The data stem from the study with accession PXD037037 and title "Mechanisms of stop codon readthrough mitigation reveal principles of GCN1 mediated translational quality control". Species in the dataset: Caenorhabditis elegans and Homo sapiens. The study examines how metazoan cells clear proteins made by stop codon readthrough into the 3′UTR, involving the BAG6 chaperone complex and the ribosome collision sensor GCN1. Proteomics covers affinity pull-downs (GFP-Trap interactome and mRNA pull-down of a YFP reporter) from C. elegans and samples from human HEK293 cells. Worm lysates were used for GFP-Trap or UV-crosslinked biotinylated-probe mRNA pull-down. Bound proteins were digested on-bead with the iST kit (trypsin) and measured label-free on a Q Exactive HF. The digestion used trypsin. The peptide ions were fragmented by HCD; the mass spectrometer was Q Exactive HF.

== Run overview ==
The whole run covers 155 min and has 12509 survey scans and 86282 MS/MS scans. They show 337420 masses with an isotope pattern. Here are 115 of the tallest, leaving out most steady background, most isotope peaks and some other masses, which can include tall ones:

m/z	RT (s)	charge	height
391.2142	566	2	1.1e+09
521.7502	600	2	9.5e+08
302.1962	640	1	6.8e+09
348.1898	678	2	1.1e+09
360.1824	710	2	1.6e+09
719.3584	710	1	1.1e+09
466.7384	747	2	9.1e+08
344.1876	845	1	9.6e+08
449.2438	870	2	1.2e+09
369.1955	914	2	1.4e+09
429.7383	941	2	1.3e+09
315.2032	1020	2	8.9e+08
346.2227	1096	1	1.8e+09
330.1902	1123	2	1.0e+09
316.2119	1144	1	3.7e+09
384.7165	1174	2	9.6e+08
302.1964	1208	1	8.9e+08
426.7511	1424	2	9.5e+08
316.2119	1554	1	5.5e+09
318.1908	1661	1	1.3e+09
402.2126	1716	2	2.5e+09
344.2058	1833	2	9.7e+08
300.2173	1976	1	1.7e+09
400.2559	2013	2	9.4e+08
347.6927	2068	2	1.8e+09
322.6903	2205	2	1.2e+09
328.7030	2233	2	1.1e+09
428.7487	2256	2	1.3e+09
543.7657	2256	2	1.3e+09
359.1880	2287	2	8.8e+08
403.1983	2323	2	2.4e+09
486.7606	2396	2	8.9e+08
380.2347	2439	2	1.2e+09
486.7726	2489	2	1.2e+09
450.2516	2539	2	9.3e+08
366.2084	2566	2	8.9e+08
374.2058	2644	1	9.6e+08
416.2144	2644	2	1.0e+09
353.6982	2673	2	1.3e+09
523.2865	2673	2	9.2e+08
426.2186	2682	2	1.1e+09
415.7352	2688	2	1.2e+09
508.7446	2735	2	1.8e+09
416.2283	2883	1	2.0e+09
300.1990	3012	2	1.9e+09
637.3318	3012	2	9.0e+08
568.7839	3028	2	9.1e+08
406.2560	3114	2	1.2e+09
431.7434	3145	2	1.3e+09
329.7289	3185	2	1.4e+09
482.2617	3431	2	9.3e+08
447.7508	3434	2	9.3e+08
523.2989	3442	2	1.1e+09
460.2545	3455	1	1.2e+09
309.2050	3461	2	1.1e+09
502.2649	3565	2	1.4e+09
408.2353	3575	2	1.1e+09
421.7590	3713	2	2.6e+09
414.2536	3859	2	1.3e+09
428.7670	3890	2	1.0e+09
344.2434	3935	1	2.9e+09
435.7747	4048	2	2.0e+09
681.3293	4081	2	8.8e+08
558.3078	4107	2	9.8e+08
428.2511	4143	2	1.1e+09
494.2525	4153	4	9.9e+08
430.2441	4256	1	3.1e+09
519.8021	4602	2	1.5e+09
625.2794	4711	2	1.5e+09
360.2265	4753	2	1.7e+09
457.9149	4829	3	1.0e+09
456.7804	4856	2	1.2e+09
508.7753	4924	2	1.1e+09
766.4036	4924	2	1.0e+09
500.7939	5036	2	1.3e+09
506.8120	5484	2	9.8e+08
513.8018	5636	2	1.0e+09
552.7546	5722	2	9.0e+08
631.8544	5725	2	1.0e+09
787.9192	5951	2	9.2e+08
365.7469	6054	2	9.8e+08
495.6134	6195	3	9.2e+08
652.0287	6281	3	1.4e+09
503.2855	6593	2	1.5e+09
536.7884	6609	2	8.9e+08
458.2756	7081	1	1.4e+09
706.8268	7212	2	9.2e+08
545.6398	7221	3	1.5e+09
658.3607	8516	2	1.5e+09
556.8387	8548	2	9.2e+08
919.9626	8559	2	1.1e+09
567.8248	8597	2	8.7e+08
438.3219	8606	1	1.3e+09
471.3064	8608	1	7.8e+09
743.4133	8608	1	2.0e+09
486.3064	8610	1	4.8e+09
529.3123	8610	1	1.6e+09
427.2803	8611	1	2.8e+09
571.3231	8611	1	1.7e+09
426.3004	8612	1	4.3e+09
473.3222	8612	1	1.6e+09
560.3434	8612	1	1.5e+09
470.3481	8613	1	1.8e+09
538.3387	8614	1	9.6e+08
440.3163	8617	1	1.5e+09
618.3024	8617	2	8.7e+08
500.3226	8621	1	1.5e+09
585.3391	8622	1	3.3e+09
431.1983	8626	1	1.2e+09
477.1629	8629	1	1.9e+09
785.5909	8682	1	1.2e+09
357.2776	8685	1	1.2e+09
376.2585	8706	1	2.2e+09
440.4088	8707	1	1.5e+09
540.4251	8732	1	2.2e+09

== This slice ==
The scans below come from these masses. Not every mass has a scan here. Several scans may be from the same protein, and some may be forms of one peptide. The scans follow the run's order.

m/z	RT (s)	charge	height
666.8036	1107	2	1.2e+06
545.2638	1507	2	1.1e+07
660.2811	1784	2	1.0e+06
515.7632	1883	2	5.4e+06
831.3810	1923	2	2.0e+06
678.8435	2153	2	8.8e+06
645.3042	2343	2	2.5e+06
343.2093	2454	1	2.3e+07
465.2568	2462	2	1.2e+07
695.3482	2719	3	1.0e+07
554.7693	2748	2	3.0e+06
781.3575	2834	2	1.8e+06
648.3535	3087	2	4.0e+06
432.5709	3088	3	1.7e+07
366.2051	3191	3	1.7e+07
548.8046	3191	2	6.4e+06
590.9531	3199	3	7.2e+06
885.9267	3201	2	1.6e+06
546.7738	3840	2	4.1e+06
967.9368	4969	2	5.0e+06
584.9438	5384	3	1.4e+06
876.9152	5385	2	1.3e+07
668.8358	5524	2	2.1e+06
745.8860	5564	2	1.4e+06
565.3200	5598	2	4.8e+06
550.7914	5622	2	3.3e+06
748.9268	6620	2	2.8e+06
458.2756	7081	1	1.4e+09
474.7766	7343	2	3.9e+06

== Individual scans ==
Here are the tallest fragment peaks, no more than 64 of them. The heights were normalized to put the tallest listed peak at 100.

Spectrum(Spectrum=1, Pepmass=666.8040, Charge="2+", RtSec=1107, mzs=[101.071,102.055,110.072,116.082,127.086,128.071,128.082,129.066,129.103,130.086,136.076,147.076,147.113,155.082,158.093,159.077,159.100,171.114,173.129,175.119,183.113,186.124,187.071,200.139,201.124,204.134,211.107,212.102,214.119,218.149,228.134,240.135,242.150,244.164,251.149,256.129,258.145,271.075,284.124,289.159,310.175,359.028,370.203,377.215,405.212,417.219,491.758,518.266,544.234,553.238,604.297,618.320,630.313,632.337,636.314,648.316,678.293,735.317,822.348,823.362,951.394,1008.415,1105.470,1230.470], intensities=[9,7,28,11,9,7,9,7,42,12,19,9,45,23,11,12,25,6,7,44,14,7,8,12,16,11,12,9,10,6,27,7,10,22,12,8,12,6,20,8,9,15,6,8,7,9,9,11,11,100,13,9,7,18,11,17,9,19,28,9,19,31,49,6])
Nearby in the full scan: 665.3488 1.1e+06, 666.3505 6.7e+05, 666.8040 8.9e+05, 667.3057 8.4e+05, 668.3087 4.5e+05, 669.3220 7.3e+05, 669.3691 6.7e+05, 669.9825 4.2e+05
Assignment: INPGESGC[Carbamidomethyl]TQNR
Posterior probability: 0.99
Other possibilities: none close
Interpreted peaks: 101.071 imm Q; 102.055 imm E; 158.093 y1-17; 175.119 y1; 200.139 a2; 211.107 b2-17; 228.134 b2; 284.124 internal PGE; 289.159 y2; 417.219 y3; 518.266 y4; 544.234 y10-18(2+); 553.238 y10(2+); 678.293 y5; 735.317 y6; 822.348 y7; 951.394 y8; 1008.415 y9; 1105.470 y10

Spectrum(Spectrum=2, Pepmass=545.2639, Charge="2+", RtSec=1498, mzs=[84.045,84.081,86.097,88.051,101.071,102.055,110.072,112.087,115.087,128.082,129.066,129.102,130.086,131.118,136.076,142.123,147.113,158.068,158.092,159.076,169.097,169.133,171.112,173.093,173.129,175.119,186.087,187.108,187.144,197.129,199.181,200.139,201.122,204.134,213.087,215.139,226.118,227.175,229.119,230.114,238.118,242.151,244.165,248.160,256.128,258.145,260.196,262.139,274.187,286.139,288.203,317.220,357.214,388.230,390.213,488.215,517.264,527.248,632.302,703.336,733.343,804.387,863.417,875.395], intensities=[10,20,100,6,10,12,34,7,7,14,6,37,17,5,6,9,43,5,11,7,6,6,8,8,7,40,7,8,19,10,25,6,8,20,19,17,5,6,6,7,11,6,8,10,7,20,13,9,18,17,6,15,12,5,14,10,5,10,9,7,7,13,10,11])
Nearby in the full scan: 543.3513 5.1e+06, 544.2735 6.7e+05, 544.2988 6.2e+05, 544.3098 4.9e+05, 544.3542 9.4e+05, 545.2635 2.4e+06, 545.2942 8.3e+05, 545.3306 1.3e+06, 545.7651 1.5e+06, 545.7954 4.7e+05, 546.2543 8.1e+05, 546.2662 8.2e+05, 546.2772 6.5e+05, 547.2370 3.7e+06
Assignment: LTGDADQDVR
Posterior probability: 0.99
Other possibilities: none close
Interpreted peaks: 84.045 imm Q-17; 86.097 imm L/I; 101.071 imm Q; 112.087 imm R-17; 158.092 y1-17; 175.119 y1; 187.144 a2; 197.129 b2-18; 215.139 b2; 244.165 a3; 274.187 y2; 632.302 y5; 703.336 y6

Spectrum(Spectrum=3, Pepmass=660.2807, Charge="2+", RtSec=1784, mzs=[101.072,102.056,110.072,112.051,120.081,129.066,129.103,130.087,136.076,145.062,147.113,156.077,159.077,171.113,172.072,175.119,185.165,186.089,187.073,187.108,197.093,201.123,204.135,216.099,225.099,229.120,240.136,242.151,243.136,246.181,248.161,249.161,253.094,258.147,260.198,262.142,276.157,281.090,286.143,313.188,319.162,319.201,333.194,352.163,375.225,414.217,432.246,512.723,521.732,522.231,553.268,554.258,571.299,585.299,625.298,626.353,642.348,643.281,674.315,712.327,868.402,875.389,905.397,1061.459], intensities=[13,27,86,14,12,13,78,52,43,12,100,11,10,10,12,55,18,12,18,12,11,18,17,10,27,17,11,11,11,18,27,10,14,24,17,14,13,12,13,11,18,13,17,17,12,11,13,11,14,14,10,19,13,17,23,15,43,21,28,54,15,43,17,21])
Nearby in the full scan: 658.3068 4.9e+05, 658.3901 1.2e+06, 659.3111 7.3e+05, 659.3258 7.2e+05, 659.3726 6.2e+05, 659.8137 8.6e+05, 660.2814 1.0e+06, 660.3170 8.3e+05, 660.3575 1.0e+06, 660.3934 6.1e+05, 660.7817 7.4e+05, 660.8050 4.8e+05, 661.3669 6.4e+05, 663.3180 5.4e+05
Assignment: GGGSGEYSASYER
Posterior probability: 0.99
Other possibilities: none close
Interpreted peaks: 102.056 imm E; 136.076 imm Y; 172.072 b3; 175.119 y1; 522.231 y9-18(2+); 554.258 y4; 625.298 y5; 712.327 y6; 875.389 y7; 1061.459 y9

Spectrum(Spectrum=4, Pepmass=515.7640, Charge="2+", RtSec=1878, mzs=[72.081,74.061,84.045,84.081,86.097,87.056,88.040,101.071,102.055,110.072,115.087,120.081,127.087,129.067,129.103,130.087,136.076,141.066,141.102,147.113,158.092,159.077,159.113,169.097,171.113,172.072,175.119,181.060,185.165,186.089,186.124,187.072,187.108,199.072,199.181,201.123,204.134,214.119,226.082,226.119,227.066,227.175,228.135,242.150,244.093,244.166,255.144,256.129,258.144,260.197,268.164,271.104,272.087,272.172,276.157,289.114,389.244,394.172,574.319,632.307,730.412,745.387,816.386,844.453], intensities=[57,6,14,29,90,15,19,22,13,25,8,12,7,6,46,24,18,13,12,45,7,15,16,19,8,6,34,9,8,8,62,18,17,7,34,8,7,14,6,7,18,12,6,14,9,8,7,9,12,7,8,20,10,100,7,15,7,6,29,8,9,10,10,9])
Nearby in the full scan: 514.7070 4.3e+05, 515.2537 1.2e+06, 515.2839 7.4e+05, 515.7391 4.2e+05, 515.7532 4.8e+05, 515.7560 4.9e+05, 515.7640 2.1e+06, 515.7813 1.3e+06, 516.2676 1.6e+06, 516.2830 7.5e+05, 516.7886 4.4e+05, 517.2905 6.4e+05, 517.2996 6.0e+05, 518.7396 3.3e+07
Assignment: ADNGVGQLEK
Posterior probability: 0.99
Other possibilities: none close
Interpreted peaks: 72.081 imm V; 84.045 imm E-18; 84.081 imm K-17; 86.097 imm L/I; 87.056 imm N; 88.040 imm D; 101.071 imm Q; 102.055 imm E; 129.103 y1-18; 130.087 y1-17; 147.113 y1; 159.077 a2; 187.072 b2; 214.119 internal GVG; 258.144 y2-18; 276.157 y2; 389.244 y3; 574.319 y5; 730.412 y7; 844.453 y8

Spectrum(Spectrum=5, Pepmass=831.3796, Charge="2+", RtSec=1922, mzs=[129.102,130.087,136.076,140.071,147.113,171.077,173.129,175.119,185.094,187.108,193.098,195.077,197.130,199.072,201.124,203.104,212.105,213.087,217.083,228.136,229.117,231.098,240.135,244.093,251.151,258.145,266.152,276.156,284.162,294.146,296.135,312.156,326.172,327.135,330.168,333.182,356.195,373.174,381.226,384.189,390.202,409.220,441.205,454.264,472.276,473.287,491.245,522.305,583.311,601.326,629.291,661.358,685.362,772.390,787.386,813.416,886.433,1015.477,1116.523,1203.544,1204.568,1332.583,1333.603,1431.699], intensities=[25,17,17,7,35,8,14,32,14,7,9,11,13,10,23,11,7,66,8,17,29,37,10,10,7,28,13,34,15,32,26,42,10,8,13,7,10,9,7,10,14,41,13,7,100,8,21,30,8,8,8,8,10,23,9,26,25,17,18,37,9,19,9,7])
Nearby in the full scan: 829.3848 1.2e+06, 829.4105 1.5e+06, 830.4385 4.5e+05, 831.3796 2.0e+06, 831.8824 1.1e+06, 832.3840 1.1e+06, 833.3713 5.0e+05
Assignment: ETVESTENGNEPVEK
Posterior probability: 0.99
Other possibilities: none close
Interpreted peaks: 129.102 y1-18; 130.087 y1-17; 147.113 y1; 173.129 internal TV-28; 197.130 internal PV; 199.072 internal ES-18; 201.124 internal TV; 203.104 a2; 213.087 b2-18; 217.083 internal ES; 229.117 internal VE; 231.098 b2; 244.093 internal EN; 258.145 y2-18; 276.156 y2; 312.156 b3-18; 326.172 internal EPV; 330.168 b3; 441.205 b4-18; 454.264 y4-18; 472.276 y4; 583.311 y5-18; 601.326 y5; 772.390 y7; 886.433 y8; 1015.477 y9; 1116.523 y10; 1203.544 y11; 1332.583 y12

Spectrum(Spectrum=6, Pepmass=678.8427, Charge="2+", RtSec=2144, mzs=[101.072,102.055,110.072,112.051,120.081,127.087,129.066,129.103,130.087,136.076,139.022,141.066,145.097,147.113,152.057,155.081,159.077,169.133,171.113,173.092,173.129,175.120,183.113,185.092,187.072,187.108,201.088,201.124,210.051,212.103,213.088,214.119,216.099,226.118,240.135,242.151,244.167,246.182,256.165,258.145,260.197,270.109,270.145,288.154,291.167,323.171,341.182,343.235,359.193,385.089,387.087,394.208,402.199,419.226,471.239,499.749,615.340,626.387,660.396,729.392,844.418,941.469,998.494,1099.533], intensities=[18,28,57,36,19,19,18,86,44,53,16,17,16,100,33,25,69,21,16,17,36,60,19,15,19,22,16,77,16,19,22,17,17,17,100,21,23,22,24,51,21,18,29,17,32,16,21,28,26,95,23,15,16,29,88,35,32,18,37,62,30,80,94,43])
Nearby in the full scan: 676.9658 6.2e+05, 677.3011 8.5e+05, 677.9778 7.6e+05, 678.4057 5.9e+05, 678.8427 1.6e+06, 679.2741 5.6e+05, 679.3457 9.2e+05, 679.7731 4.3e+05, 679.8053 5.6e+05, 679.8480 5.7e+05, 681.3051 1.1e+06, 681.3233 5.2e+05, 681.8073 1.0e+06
Assignment: unidentified

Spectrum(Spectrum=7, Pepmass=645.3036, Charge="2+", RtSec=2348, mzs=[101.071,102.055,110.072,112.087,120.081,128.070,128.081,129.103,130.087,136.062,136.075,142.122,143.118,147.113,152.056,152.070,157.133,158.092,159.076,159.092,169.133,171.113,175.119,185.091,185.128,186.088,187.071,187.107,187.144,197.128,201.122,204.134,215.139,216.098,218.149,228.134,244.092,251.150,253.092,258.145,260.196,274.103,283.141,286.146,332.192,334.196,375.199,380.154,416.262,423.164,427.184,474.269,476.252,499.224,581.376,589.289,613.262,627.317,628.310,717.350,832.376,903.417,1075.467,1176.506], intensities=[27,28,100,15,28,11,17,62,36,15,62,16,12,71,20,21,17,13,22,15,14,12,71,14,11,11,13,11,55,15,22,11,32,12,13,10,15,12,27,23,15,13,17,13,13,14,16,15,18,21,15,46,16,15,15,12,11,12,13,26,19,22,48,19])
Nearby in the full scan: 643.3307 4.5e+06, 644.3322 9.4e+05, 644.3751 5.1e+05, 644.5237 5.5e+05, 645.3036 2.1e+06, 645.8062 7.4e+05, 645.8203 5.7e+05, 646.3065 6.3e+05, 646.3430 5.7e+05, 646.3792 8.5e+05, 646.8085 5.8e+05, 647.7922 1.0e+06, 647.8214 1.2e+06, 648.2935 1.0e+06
Relative to scan 2, this peptide measures about 200.08 Da heavier. Shared peaks include scan 2's b2. Shifted by that mass: that scan's y1 to 375.199 (y3 here), y2 to 474.269 (y4 here), y5 to 832.376 (y7 here), y6 to 903.417 (y8 here).
Assignment: LTGDADQDVREA
Posterior probability: 0.99
Other possibilities: none close
Interpreted peaks: 101.071 imm Q; 102.055 imm E; 112.087 imm R-17; 187.144 a2; 197.128 b2-18; 215.139 b2; 244.092 internal GDA; 274.103 internal TGD; 375.199 y3; 474.269 y4; 589.289 y5; 717.350 y6; 832.376 y7; 903.417 y8; 1075.467 y10; 1176.506 y11

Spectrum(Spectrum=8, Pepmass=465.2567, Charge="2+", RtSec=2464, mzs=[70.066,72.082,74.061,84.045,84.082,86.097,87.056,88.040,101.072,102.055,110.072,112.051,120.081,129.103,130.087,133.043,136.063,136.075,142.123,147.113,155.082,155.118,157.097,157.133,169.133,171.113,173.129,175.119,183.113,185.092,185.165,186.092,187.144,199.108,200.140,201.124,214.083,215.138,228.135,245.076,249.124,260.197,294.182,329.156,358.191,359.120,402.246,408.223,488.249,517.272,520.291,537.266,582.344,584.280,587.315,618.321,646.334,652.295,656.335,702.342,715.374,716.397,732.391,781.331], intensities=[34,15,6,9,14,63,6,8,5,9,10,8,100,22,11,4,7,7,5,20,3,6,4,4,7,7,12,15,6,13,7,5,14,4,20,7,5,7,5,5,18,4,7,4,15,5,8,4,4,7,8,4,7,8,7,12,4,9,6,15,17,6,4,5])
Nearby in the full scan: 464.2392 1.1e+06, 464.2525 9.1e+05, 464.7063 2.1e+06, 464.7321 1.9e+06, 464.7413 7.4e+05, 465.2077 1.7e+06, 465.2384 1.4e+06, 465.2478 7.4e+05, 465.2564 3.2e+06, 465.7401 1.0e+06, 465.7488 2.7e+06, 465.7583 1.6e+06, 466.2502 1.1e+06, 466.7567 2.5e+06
Assignment: ITPTDINR
Posterior probability: 0.98
Other possibilities: none close
Interpreted peaks: 70.066 imm P; 74.061 imm T; 86.097 imm L/I; 87.056 imm N; 88.040 imm D; 175.119 y1; 187.144 a2; 215.138 b2; 294.182 b3-18; 358.191 y6(2+); 402.246 y3; 517.272 y4; 618.321 y5; 715.374 y6

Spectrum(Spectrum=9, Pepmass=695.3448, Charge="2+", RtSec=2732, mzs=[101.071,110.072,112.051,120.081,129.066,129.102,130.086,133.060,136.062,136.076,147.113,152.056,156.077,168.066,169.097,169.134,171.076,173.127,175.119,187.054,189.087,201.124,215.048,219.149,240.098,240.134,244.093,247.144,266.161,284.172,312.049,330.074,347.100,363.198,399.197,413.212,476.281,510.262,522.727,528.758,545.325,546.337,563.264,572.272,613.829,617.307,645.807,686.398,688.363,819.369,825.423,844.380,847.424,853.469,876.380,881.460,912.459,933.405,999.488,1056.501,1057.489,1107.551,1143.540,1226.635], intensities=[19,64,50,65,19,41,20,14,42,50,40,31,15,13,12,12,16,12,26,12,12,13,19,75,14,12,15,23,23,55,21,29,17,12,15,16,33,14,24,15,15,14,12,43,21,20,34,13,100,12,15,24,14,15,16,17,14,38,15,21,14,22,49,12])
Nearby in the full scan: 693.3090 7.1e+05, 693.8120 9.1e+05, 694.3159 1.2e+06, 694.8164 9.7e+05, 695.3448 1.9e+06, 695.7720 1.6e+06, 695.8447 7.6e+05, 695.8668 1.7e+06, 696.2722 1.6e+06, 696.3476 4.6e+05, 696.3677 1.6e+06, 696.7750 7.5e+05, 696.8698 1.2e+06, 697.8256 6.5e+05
Assignment: VFSGSSHPDLSTR
Posterior probability: 0.99
Other possibilities: none close
Interpreted peaks: 110.072 imm H; 120.081 imm F; 175.119 y1; 219.149 a2; 247.144 b2; 363.198 y3; 413.212 y7(2+); 476.281 y4; 528.758 y10(2+); 563.264 y11-18(2+); 572.272 y11(2+); 645.807 y12(2+); 688.363 y6; 825.423 y7; 912.459 y8; 999.488 y9; 1056.501 y10; 1143.540 y11

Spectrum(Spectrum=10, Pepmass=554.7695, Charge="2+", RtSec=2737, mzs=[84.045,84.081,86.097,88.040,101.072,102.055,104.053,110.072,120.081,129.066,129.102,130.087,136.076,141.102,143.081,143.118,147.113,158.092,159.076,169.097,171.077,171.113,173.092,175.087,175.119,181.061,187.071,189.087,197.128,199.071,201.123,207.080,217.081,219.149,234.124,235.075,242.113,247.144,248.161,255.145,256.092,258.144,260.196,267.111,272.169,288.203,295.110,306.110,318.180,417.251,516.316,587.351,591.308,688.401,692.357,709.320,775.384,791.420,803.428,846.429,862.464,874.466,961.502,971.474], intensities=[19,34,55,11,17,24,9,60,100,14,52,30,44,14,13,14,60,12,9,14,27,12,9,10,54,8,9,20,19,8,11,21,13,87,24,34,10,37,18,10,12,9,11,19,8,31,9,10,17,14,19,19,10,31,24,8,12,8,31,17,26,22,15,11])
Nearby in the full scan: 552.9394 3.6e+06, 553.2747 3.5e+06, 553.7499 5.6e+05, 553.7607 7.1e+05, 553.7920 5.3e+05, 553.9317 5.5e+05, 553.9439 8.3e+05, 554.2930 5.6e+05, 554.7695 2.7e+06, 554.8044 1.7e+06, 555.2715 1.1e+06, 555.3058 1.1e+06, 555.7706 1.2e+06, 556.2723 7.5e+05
Assignment: M[Oxidation]SADTAVELR
Posterior probability: 0.99
Other possibilities: none close
Interpreted peaks: 84.045 imm E-18; 86.097 imm L/I; 88.040 imm D; 102.055 imm E; 104.053 imm M; 158.092 y1-17; 171.077 b2-64; 175.119 y1; 207.080 a2; 235.075 b2; 242.113 b3-64; 288.203 y2; 306.110 b3; 417.251 y3; 516.316 y4; 587.351 y5; 688.401 y6; 803.428 y7; 874.466 y8; 961.502 y9

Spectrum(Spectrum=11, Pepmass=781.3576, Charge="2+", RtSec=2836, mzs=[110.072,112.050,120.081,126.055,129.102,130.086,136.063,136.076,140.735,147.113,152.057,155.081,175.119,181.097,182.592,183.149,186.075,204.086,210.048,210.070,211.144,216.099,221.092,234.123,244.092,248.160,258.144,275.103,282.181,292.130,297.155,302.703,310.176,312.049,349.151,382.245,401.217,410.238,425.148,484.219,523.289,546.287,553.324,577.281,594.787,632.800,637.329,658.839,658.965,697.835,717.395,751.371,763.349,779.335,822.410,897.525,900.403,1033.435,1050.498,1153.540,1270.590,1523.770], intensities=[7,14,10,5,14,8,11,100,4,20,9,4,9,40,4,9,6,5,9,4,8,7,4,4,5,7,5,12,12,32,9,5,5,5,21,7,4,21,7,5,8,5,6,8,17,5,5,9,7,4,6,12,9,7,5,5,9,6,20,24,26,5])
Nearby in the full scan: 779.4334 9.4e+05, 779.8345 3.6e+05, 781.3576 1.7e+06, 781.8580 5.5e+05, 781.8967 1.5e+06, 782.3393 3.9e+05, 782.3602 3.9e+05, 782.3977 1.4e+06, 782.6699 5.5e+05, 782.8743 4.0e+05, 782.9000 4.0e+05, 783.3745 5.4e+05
Assignment: YQGYGGNANNFQTK
Posterior probability: 0.99
Other possibilities: none close
Interpreted peaks: 120.081 imm F; 129.102 y1-18; 130.086 y1-17; 136.076 imm Y; 147.113 y1; 221.092 internal GY; 248.160 y2; 275.103 b2-17; 292.130 b2; 349.151 b3; 523.289 y4; 637.329 y5; 751.371 y6; 822.410 y7; 1050.498 y10; 1270.590 y12

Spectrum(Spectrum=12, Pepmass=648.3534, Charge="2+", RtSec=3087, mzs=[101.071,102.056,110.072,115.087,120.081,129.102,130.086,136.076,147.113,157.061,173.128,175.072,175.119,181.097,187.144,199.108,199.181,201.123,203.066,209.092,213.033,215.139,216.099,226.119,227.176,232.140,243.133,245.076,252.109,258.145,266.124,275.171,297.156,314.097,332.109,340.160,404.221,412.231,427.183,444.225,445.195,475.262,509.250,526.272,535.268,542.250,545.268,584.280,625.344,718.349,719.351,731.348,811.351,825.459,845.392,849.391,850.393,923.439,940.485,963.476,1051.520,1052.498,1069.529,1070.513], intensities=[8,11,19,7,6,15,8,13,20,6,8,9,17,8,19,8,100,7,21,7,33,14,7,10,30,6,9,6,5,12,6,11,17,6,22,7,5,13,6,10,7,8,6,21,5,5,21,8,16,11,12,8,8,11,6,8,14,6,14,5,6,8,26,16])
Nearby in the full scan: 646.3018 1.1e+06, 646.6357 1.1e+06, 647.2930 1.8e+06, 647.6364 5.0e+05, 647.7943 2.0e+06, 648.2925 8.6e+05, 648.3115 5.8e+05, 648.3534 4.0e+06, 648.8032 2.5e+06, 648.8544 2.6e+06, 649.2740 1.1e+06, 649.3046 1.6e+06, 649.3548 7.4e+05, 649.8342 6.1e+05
Assignment: LIEDSIVNHQK
Posterior probability: 0.99
Other possibilities: none close
Interpreted peaks: 101.071 imm Q; 102.056 imm E; 110.072 imm H; 129.102 y1-18; 130.086 y1-17; 147.113 y1; 173.128 internal SI-28; 175.072 internal DS-28; 199.181 a2; 201.123 internal SI; 203.066 internal DS; 215.139 internal IE-28; 227.176 b2; 243.133 internal IE; 245.076 internal ED; 252.109 internal NH; 258.145 y2-17; 266.124 internal HQ; 275.171 y2; 314.097 internal EDS-18; 332.109 internal EDS; 412.231 y3; 445.195 internal IEDS; 509.250 y4-17; 526.272 y4; 535.268 y9(2+); 625.344 y5; 825.459 y7; 940.485 y8; 1051.520 y9-18; 1052.498 y9-17; 1069.529 y9
Likely co-fragmented peptide: EPPQNWPSEGR/2 at m/z 648.80, with 175.119 y1; 232.140 y2; 545.268 y5; 731.348 y6; 845.392 y7; 849.391 b7

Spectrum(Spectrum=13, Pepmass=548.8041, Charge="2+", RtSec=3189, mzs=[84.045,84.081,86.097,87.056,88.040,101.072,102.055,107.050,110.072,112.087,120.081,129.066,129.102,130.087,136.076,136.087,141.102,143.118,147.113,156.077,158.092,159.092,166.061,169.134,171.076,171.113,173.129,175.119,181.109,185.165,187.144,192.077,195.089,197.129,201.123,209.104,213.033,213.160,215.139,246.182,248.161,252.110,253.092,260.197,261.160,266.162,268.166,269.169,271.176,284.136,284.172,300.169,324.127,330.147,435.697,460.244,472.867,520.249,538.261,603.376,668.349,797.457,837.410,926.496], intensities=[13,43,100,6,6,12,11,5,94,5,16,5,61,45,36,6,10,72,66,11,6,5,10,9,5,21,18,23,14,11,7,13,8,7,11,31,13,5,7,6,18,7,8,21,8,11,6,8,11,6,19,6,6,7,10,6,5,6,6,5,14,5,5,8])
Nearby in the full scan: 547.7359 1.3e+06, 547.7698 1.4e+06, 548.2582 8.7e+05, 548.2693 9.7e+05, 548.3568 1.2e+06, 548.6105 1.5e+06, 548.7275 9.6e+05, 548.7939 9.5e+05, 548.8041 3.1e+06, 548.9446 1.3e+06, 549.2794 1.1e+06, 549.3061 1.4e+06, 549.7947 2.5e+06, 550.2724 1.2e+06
Assignment: GIEGHTIELK
Posterior probability: 0.99
Other possibilities: none close
Interpreted peaks: 84.045 imm E-18; 84.081 imm K-17; 86.097 imm L/I; 102.055 imm E; 110.072 imm H; 129.102 y1-18; 130.087 y1-17; 143.118 a2; 147.113 y1; 171.113 b2; 187.144 internal TI-28; 195.089 internal GH; 197.129 internal TI-18; 215.139 internal TI; 260.197 y2; 324.127 internal EGH; 603.376 y5; 797.457 y7; 837.410 b8; 926.496 y8

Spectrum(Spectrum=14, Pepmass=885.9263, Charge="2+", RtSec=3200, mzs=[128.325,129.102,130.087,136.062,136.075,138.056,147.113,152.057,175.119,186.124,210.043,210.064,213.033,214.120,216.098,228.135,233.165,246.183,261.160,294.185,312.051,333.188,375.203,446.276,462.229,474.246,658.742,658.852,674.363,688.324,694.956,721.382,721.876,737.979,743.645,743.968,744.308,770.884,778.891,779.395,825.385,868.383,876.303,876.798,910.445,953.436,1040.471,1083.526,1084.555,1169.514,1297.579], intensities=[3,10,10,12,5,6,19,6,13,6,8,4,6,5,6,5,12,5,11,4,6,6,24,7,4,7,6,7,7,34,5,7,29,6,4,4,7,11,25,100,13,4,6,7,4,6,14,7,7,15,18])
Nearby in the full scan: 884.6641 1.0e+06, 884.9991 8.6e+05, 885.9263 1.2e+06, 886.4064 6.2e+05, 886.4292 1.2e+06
Assignment: FLNVQESQHPEEGTR
Posterior probability: 0.99
Other possibilities: none close
Interpreted peaks: 175.119 y1; 233.165 a2; 261.160 b2; 333.188 y3; 375.203 b3; 462.229 y4; 688.324 y6; 825.385 y7; 953.436 y8; 1040.471 y9; 1083.526 b9; 1169.514 y10; 1297.579 y11

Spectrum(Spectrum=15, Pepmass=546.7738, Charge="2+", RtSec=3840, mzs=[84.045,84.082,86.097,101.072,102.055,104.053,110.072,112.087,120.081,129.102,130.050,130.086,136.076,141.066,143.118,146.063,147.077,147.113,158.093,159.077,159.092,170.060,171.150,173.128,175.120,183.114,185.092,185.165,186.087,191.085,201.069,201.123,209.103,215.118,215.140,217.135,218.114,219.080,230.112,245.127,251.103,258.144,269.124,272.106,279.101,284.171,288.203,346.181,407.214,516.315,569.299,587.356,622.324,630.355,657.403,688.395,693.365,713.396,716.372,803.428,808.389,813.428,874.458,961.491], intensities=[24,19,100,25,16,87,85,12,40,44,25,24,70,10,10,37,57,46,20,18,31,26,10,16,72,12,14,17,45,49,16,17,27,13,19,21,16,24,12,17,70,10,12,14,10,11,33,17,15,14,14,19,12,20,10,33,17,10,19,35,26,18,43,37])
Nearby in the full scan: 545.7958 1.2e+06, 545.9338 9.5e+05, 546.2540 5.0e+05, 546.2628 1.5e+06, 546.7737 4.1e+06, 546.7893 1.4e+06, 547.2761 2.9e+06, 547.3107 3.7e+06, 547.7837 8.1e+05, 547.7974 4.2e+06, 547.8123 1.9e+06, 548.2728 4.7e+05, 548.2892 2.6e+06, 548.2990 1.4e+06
Relative to scan 10, this peptide measures about 15.99 Da lighter. Shared peaks include that scan's y1, y2, y4, y5, y6, y7, y8 and y9. Moved by the same mass: that scan's b2 to 219.080.
Assignment: MSADTAVELR
Posterior probability: 0.99
Other possibilities: none close
Interpreted peaks: 84.045 imm E-18; 86.097 imm L/I; 102.055 imm E; 104.053 imm M; 112.087 imm R-17; 158.093 y1-17; 175.120 y1; 191.085 a2; 201.069 b2-18; 219.080 b2; 272.106 b3-18; 288.203 y2; 516.315 y4; 587.356 y5; 688.395 y6; 803.428 y7; 874.458 y8; 961.491 y9

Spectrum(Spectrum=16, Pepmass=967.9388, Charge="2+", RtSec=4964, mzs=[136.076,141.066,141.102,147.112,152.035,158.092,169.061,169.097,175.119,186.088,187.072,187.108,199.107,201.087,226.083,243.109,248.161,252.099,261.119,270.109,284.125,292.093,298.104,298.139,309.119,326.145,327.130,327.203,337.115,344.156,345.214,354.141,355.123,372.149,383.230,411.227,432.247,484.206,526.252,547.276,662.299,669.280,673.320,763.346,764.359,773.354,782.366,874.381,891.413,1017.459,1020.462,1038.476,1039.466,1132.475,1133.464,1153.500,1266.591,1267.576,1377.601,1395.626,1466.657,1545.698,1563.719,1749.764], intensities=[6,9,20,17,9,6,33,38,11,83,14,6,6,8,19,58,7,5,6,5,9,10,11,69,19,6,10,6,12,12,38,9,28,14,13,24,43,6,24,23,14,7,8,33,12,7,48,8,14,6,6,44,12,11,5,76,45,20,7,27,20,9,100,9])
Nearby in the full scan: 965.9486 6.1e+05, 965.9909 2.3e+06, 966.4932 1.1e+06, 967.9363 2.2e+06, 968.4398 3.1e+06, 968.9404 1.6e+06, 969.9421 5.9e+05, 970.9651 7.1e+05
Assignment: GQGEPAEIDFQTDDSPTK
Posterior probability: 0.99
Other possibilities: none close
Interpreted peaks: 141.102 internal PA-28; 147.112 y1; 158.092 a2; 169.061 b2-17; 169.097 internal PA; 186.088 b2; 187.072 internal GE; 199.107 internal PT; 201.087 internal AE; 226.083 b3-17; 243.109 b3; 248.161 y2; 284.125 internal GEP; 298.139 internal EPA; 327.203 y3-18; 344.156 a4; 345.214 y3; 354.141 b4-18; 355.123 b4-17; 372.149 b4; 411.227 internal PAEI; 432.247 y4; 526.252 internal PAEID; 547.276 y5; 662.299 y6; 669.280 b7; 673.320 internal PAEIDF; 763.346 y7; 764.359 b8-18; 773.354 y14-18(2+); 782.366 b8; 874.381 y8-17; 891.413 y8; 1020.462 y9-18; 1038.476 y9; 1153.500 y10; 1266.591 y11; 1377.601 y12-18; 1395.626 y12; 1466.657 y13; 1545.698 y14-18; 1563.719 y14; 1749.764 y16

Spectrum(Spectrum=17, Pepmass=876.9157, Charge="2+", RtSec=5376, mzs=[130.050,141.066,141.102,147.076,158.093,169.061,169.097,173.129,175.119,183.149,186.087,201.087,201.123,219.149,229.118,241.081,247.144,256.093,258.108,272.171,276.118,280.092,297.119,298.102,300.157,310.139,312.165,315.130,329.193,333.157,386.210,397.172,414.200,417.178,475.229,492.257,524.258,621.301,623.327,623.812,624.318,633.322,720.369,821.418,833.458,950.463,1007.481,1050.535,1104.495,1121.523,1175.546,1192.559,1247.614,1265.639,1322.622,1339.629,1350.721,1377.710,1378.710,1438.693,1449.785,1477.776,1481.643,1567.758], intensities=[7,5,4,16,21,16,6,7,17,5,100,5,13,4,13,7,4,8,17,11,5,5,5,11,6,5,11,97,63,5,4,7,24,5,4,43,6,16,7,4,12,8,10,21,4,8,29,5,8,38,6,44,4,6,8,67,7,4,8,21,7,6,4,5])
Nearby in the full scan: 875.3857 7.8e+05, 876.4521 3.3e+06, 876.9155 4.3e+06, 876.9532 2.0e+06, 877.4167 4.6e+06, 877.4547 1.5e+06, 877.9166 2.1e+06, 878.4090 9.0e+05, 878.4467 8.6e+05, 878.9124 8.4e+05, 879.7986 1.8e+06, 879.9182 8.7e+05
Assignment: NAEVFANGETVEYPGR
Posterior probability: 0.99
Other possibilities: none close
Interpreted peaks: 158.093 a2; 169.061 b2-17; 173.129 internal TV-28; 175.119 y1; 186.087 b2; 201.087 internal AE; 201.123 internal TV; 219.149 internal VF-28; 229.118 internal EV; 247.144 internal VF; 297.119 b3-18; 298.102 b3-17; 300.157 internal AEV; 312.165 y3-17; 315.130 b3; 329.193 y3; 333.157 internal FAN; 397.172 b4-17; 414.200 b4; 475.229 y4-17; 492.257 y4; 621.301 y5; 720.369 y6; 821.418 y7; 950.463 y8; 1007.481 y9; 1104.495 y10-17; 1121.523 y10; 1192.559 y11; 1339.629 y12; 1438.693 y13

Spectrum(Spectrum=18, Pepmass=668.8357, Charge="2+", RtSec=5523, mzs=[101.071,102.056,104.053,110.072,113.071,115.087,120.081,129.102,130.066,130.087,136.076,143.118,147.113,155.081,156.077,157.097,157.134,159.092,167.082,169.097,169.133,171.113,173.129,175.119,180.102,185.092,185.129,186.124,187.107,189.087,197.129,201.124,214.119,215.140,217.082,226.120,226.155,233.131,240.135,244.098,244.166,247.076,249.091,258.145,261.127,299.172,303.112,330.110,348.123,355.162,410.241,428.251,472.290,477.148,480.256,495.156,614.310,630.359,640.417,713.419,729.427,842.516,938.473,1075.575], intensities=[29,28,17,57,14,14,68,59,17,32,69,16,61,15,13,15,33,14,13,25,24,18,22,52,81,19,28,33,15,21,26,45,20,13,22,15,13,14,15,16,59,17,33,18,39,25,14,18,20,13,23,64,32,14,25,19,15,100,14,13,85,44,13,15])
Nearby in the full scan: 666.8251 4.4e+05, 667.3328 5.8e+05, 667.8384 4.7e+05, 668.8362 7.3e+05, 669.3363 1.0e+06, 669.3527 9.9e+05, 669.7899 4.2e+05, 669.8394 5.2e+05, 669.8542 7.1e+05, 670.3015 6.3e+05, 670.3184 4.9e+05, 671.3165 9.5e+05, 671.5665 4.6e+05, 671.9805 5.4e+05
Assignment: MDTM[Oxidation]IVGTPLSR
Posterior probability: 0.99
Other possibilities: none close
Interpreted peaks: 104.053 imm M; 175.119 y1; 240.135 internal VGT-18; 247.076 b2; 258.145 internal VGT; 330.110 b3-18; 348.123 b3; 472.290 y4; 477.148 b4-18; 495.156 b4; 630.359 y6; 729.427 y7; 842.516 y8

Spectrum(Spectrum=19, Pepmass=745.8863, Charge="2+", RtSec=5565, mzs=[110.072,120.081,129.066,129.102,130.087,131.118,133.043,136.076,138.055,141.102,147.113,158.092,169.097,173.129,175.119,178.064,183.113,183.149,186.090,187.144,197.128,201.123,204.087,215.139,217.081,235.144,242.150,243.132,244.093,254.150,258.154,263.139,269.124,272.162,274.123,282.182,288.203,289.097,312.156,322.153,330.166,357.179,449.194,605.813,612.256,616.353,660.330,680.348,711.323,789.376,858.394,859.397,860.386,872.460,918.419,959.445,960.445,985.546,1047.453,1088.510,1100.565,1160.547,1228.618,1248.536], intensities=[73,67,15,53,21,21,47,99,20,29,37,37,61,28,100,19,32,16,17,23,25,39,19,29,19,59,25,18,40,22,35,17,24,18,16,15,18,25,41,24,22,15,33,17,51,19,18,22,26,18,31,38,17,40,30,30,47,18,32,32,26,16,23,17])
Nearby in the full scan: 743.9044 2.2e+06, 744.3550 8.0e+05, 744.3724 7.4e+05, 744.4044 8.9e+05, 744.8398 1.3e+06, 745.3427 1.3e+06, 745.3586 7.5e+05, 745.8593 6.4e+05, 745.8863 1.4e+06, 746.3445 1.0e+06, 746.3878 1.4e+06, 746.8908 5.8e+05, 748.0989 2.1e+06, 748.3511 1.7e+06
Assignment: YVQDIQQAAEGLR
Posterior probability: 0.99
Other possibilities: none close
Interpreted peaks: 136.076 imm Y; 158.092 y1-17; 175.119 y1; 235.144 a2; 263.139 b2; 288.203 y2; 357.179 internal QDI; 605.813 y11-18(2+); 616.353 y6; 858.394 b7-17; 872.460 y8; 985.546 y9; 1100.565 y10; 1228.618 y11

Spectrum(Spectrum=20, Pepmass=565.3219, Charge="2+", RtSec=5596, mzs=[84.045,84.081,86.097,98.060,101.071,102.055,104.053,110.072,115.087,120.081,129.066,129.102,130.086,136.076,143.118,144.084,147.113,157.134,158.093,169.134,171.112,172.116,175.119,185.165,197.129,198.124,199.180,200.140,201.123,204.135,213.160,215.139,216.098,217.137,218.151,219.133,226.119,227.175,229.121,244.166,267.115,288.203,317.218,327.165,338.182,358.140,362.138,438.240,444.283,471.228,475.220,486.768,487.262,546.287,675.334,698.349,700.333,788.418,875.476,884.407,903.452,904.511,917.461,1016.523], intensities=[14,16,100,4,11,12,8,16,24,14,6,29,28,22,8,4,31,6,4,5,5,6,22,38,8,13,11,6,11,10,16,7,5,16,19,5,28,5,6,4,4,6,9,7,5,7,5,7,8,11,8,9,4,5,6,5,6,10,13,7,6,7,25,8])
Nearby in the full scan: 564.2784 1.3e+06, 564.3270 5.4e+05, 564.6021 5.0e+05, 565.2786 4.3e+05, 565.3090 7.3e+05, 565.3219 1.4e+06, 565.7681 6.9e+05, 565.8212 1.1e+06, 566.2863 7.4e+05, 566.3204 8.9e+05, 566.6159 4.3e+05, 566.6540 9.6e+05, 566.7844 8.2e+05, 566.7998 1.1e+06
Assignment: PQTMELLVAK
Posterior probability: 0.99
Other possibilities: none close
Interpreted peaks: 84.045 imm E-18; 84.081 imm K-17; 86.097 imm L/I; 101.071 imm Q; 102.055 imm E; 104.053 imm M; 129.102 y1-18; 130.086 y1-17; 147.113 y1; 198.124 a2; 200.140 y2-18; 201.123 y2-17; 218.151 y2; 226.119 b2; 317.218 y3; 327.165 b3; 362.138 internal TME; 475.220 internal TMEL; 700.333 b6; 904.511 y8

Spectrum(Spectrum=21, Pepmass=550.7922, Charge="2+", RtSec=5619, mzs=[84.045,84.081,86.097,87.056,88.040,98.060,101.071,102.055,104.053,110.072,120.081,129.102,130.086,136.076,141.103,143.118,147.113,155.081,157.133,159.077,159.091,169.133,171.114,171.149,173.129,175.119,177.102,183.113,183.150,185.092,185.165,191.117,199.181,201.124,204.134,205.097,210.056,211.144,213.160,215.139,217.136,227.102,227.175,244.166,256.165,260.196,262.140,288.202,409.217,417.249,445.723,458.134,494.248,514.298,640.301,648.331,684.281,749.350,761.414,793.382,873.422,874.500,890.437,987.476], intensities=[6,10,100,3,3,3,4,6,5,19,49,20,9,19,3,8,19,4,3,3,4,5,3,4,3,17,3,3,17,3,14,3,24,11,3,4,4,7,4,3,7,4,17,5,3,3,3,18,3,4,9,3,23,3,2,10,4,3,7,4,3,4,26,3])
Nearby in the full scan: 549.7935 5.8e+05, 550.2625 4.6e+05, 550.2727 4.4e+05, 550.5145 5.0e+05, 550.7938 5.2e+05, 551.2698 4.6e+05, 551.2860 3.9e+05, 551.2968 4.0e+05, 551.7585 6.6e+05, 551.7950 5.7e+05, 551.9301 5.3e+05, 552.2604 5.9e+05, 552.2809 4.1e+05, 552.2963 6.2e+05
Assignment: LPPNFDELR
Posterior probability: 0.99
Other possibilities: none close
Interpreted peaks: 84.045 imm E-18; 86.097 imm L/I; 87.056 imm N; 88.040 imm D; 102.055 imm E; 120.081 imm F; 175.119 y1; 183.150 a2; 211.144 b2; 288.202 y2; 417.249 y3; 445.723 y7(2+); 494.248 y8(2+); 793.382 y6; 873.422 y7-17; 890.437 y7; 987.476 y8

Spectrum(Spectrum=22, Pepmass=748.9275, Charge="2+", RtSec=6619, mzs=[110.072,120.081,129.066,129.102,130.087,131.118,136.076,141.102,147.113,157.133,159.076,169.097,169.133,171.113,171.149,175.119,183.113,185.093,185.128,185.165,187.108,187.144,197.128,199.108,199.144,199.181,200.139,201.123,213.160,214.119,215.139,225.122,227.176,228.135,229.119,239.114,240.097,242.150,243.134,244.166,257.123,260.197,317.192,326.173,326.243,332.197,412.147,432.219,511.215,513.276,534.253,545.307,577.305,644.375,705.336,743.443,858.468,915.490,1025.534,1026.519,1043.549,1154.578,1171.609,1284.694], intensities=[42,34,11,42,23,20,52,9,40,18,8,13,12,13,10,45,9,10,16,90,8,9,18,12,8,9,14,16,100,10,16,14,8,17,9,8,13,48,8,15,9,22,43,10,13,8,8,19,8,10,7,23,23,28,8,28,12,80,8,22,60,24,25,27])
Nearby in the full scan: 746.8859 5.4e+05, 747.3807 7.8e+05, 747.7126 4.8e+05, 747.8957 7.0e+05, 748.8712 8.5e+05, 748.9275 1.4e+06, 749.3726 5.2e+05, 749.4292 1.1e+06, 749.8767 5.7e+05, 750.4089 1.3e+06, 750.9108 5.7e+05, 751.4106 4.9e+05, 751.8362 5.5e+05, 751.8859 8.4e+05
Assignment: VILQQGDVVLDAAR
Posterior probability: 0.99
Other possibilities: none close
Interpreted peaks: 171.149 internal VV-28; 175.119 y1; 185.165 a2; 199.144 internal VV; 199.181 internal IL-28; 201.123 internal LD-28; 213.160 b2; 227.176 internal IL; 229.119 internal LD; 242.150 internal LQ; 257.123 internal QQ; 317.192 y3; 326.243 b3; 432.219 y4; 513.276 y10-18(2+); 545.307 y5; 577.305 y11-18(2+); 644.375 y6; 743.443 y7; 858.468 y8; 915.490 y9; 1025.534 y10-18; 1026.519 y10-17; 1043.549 y10; 1154.578 y11-17; 1171.609 y11; 1284.694 y12

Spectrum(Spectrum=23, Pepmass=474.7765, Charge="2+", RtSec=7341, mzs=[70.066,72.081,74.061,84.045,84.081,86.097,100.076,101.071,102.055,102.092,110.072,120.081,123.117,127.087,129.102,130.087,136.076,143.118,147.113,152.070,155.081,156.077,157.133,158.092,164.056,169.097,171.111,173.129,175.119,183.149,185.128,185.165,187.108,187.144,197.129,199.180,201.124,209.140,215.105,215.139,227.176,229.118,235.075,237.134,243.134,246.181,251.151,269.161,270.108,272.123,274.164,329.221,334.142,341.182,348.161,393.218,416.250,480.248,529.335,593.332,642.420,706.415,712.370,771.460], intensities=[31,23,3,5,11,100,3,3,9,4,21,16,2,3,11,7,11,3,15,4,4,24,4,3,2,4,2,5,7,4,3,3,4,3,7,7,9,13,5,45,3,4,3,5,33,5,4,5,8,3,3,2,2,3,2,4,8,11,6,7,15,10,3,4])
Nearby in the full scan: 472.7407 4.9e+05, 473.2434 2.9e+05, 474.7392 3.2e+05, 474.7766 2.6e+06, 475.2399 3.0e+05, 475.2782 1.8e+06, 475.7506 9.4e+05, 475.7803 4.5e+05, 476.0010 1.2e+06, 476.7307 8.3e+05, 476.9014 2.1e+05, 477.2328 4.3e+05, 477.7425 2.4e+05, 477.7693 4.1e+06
Assignment: LELLSM[Oxidation]VK
Posterior probability: 0.99
Other possibilities: none close
Interpreted peaks: 72.081 imm V; 84.045 imm E-18; 84.081 imm K-17; 86.097 imm L/I; 102.055 imm E; 129.102 y1-18; 130.087 y1-17; 147.113 y1; 173.129 internal LS-28; 199.180 internal LL-28; 201.124 internal LS; 215.139 a2; 227.176 internal LL; 235.075 internal SM[Oxidation]; 243.134 b2; 246.181 y2; 329.221 y3-64; 334.142 internal SM[Oxidation]V; 348.161 internal LSM[Oxidation]; 393.218 y3; 416.250 y4-64; 480.248 y4; 529.335 y5-64; 593.332 y5; 642.420 y6-64; 706.415 y6; 771.460 y7-64

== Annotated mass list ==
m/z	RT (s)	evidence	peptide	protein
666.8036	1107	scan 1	INPGESGC[Carbamidomethyl]TQNR	BPTI/Kunitz inhibitor domain-containing protein (Q21418)
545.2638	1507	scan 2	LTGDADQDVR	zyg-9
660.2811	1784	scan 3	GGGSGEYSASYER	hrpf-2
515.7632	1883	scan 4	ADNGVGQLEK	ncam-1
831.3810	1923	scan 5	ETVESTENGNEPVEK	gldi-11
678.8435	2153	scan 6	unknown	-
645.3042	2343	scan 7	LTGDADQDVREA	zyg-9
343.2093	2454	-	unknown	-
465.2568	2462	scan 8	ITPTDINR	zyg-9
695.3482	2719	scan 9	VFSGSSHPDLSTR	prps-1
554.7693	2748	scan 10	M[Oxidation]SADTAVELR	dhs-9
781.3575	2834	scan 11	YQGYGGNANNFQTK	BPTI/Kunitz inhibitor domain-containing protein (Q21418)
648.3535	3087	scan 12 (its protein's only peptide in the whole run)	LIEDSIVNHQK	Plectrovirus-related protein (U4PET7) (rests on one peptide)
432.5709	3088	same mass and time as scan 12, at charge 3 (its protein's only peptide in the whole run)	LIEDSIVNHQK	Plectrovirus-related protein (U4PET7) (rests on one peptide)
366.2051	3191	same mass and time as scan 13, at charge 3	GIEGHTIELK	ncam-1
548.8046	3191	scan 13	GIEGHTIELK	ncam-1
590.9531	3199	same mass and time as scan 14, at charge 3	FLNVQESQHPEEGTR	ncam-1
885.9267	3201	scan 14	FLNVQESQHPEEGTR	ncam-1
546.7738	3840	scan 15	MSADTAVELR	dhs-9
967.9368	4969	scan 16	GQGEPAEIDFQTDDSPTK	ncam-1
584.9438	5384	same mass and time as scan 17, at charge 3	NAEVFANGETVEYPGR	dhs-9
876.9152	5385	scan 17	NAEVFANGETVEYPGR	dhs-9
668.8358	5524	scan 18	MDTM[Oxidation]IVGTPLSR	zyg-9
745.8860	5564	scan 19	YVQDIQQAAEGLR	MFS domain-containing protein (Q9XW39)
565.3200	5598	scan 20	PQTMELLVAK	ncam-1
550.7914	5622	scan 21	LPPNFDELR	zyg-9
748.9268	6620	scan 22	VILQQGDVVLDAAR	zyg-9
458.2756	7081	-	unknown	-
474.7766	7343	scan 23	LELLSM[Oxidation]VK	T19H12.2

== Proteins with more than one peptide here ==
- Scans 1 and 11: 2 peptides of BPTI/Kunitz inhibitor domain-containing protein (CELE_K10D3.4, Q21418). These scans cover residues 61-72 and 205-218 of its 922 residues.
- Scans 2, 7, 8, 18, 21 and 22: 6 peptides of Zygote defective protein 9 (zyg-9, G5EEM5). These scans cover residues 16-24, 186-197, 1204-1217 and 1358-1377 of its 1415 residues.
- Scans 4, 13, 14, 16 and 20: 5 peptides of NCAM (Neural cell adhesion molecule) homolog (ncam-1, Q8MQ86). These scans cover residues 149-163, 254-263, 582-591, 634-643 and 862-879 of its 955 residues.
- Scans 10, 15 and 17: 2 peptides of Dehydrogenase/reductase SDR family member 1 (dhs-9, Q9N538). These scans cover residues 181-190 and 226-241 of its 319 residues.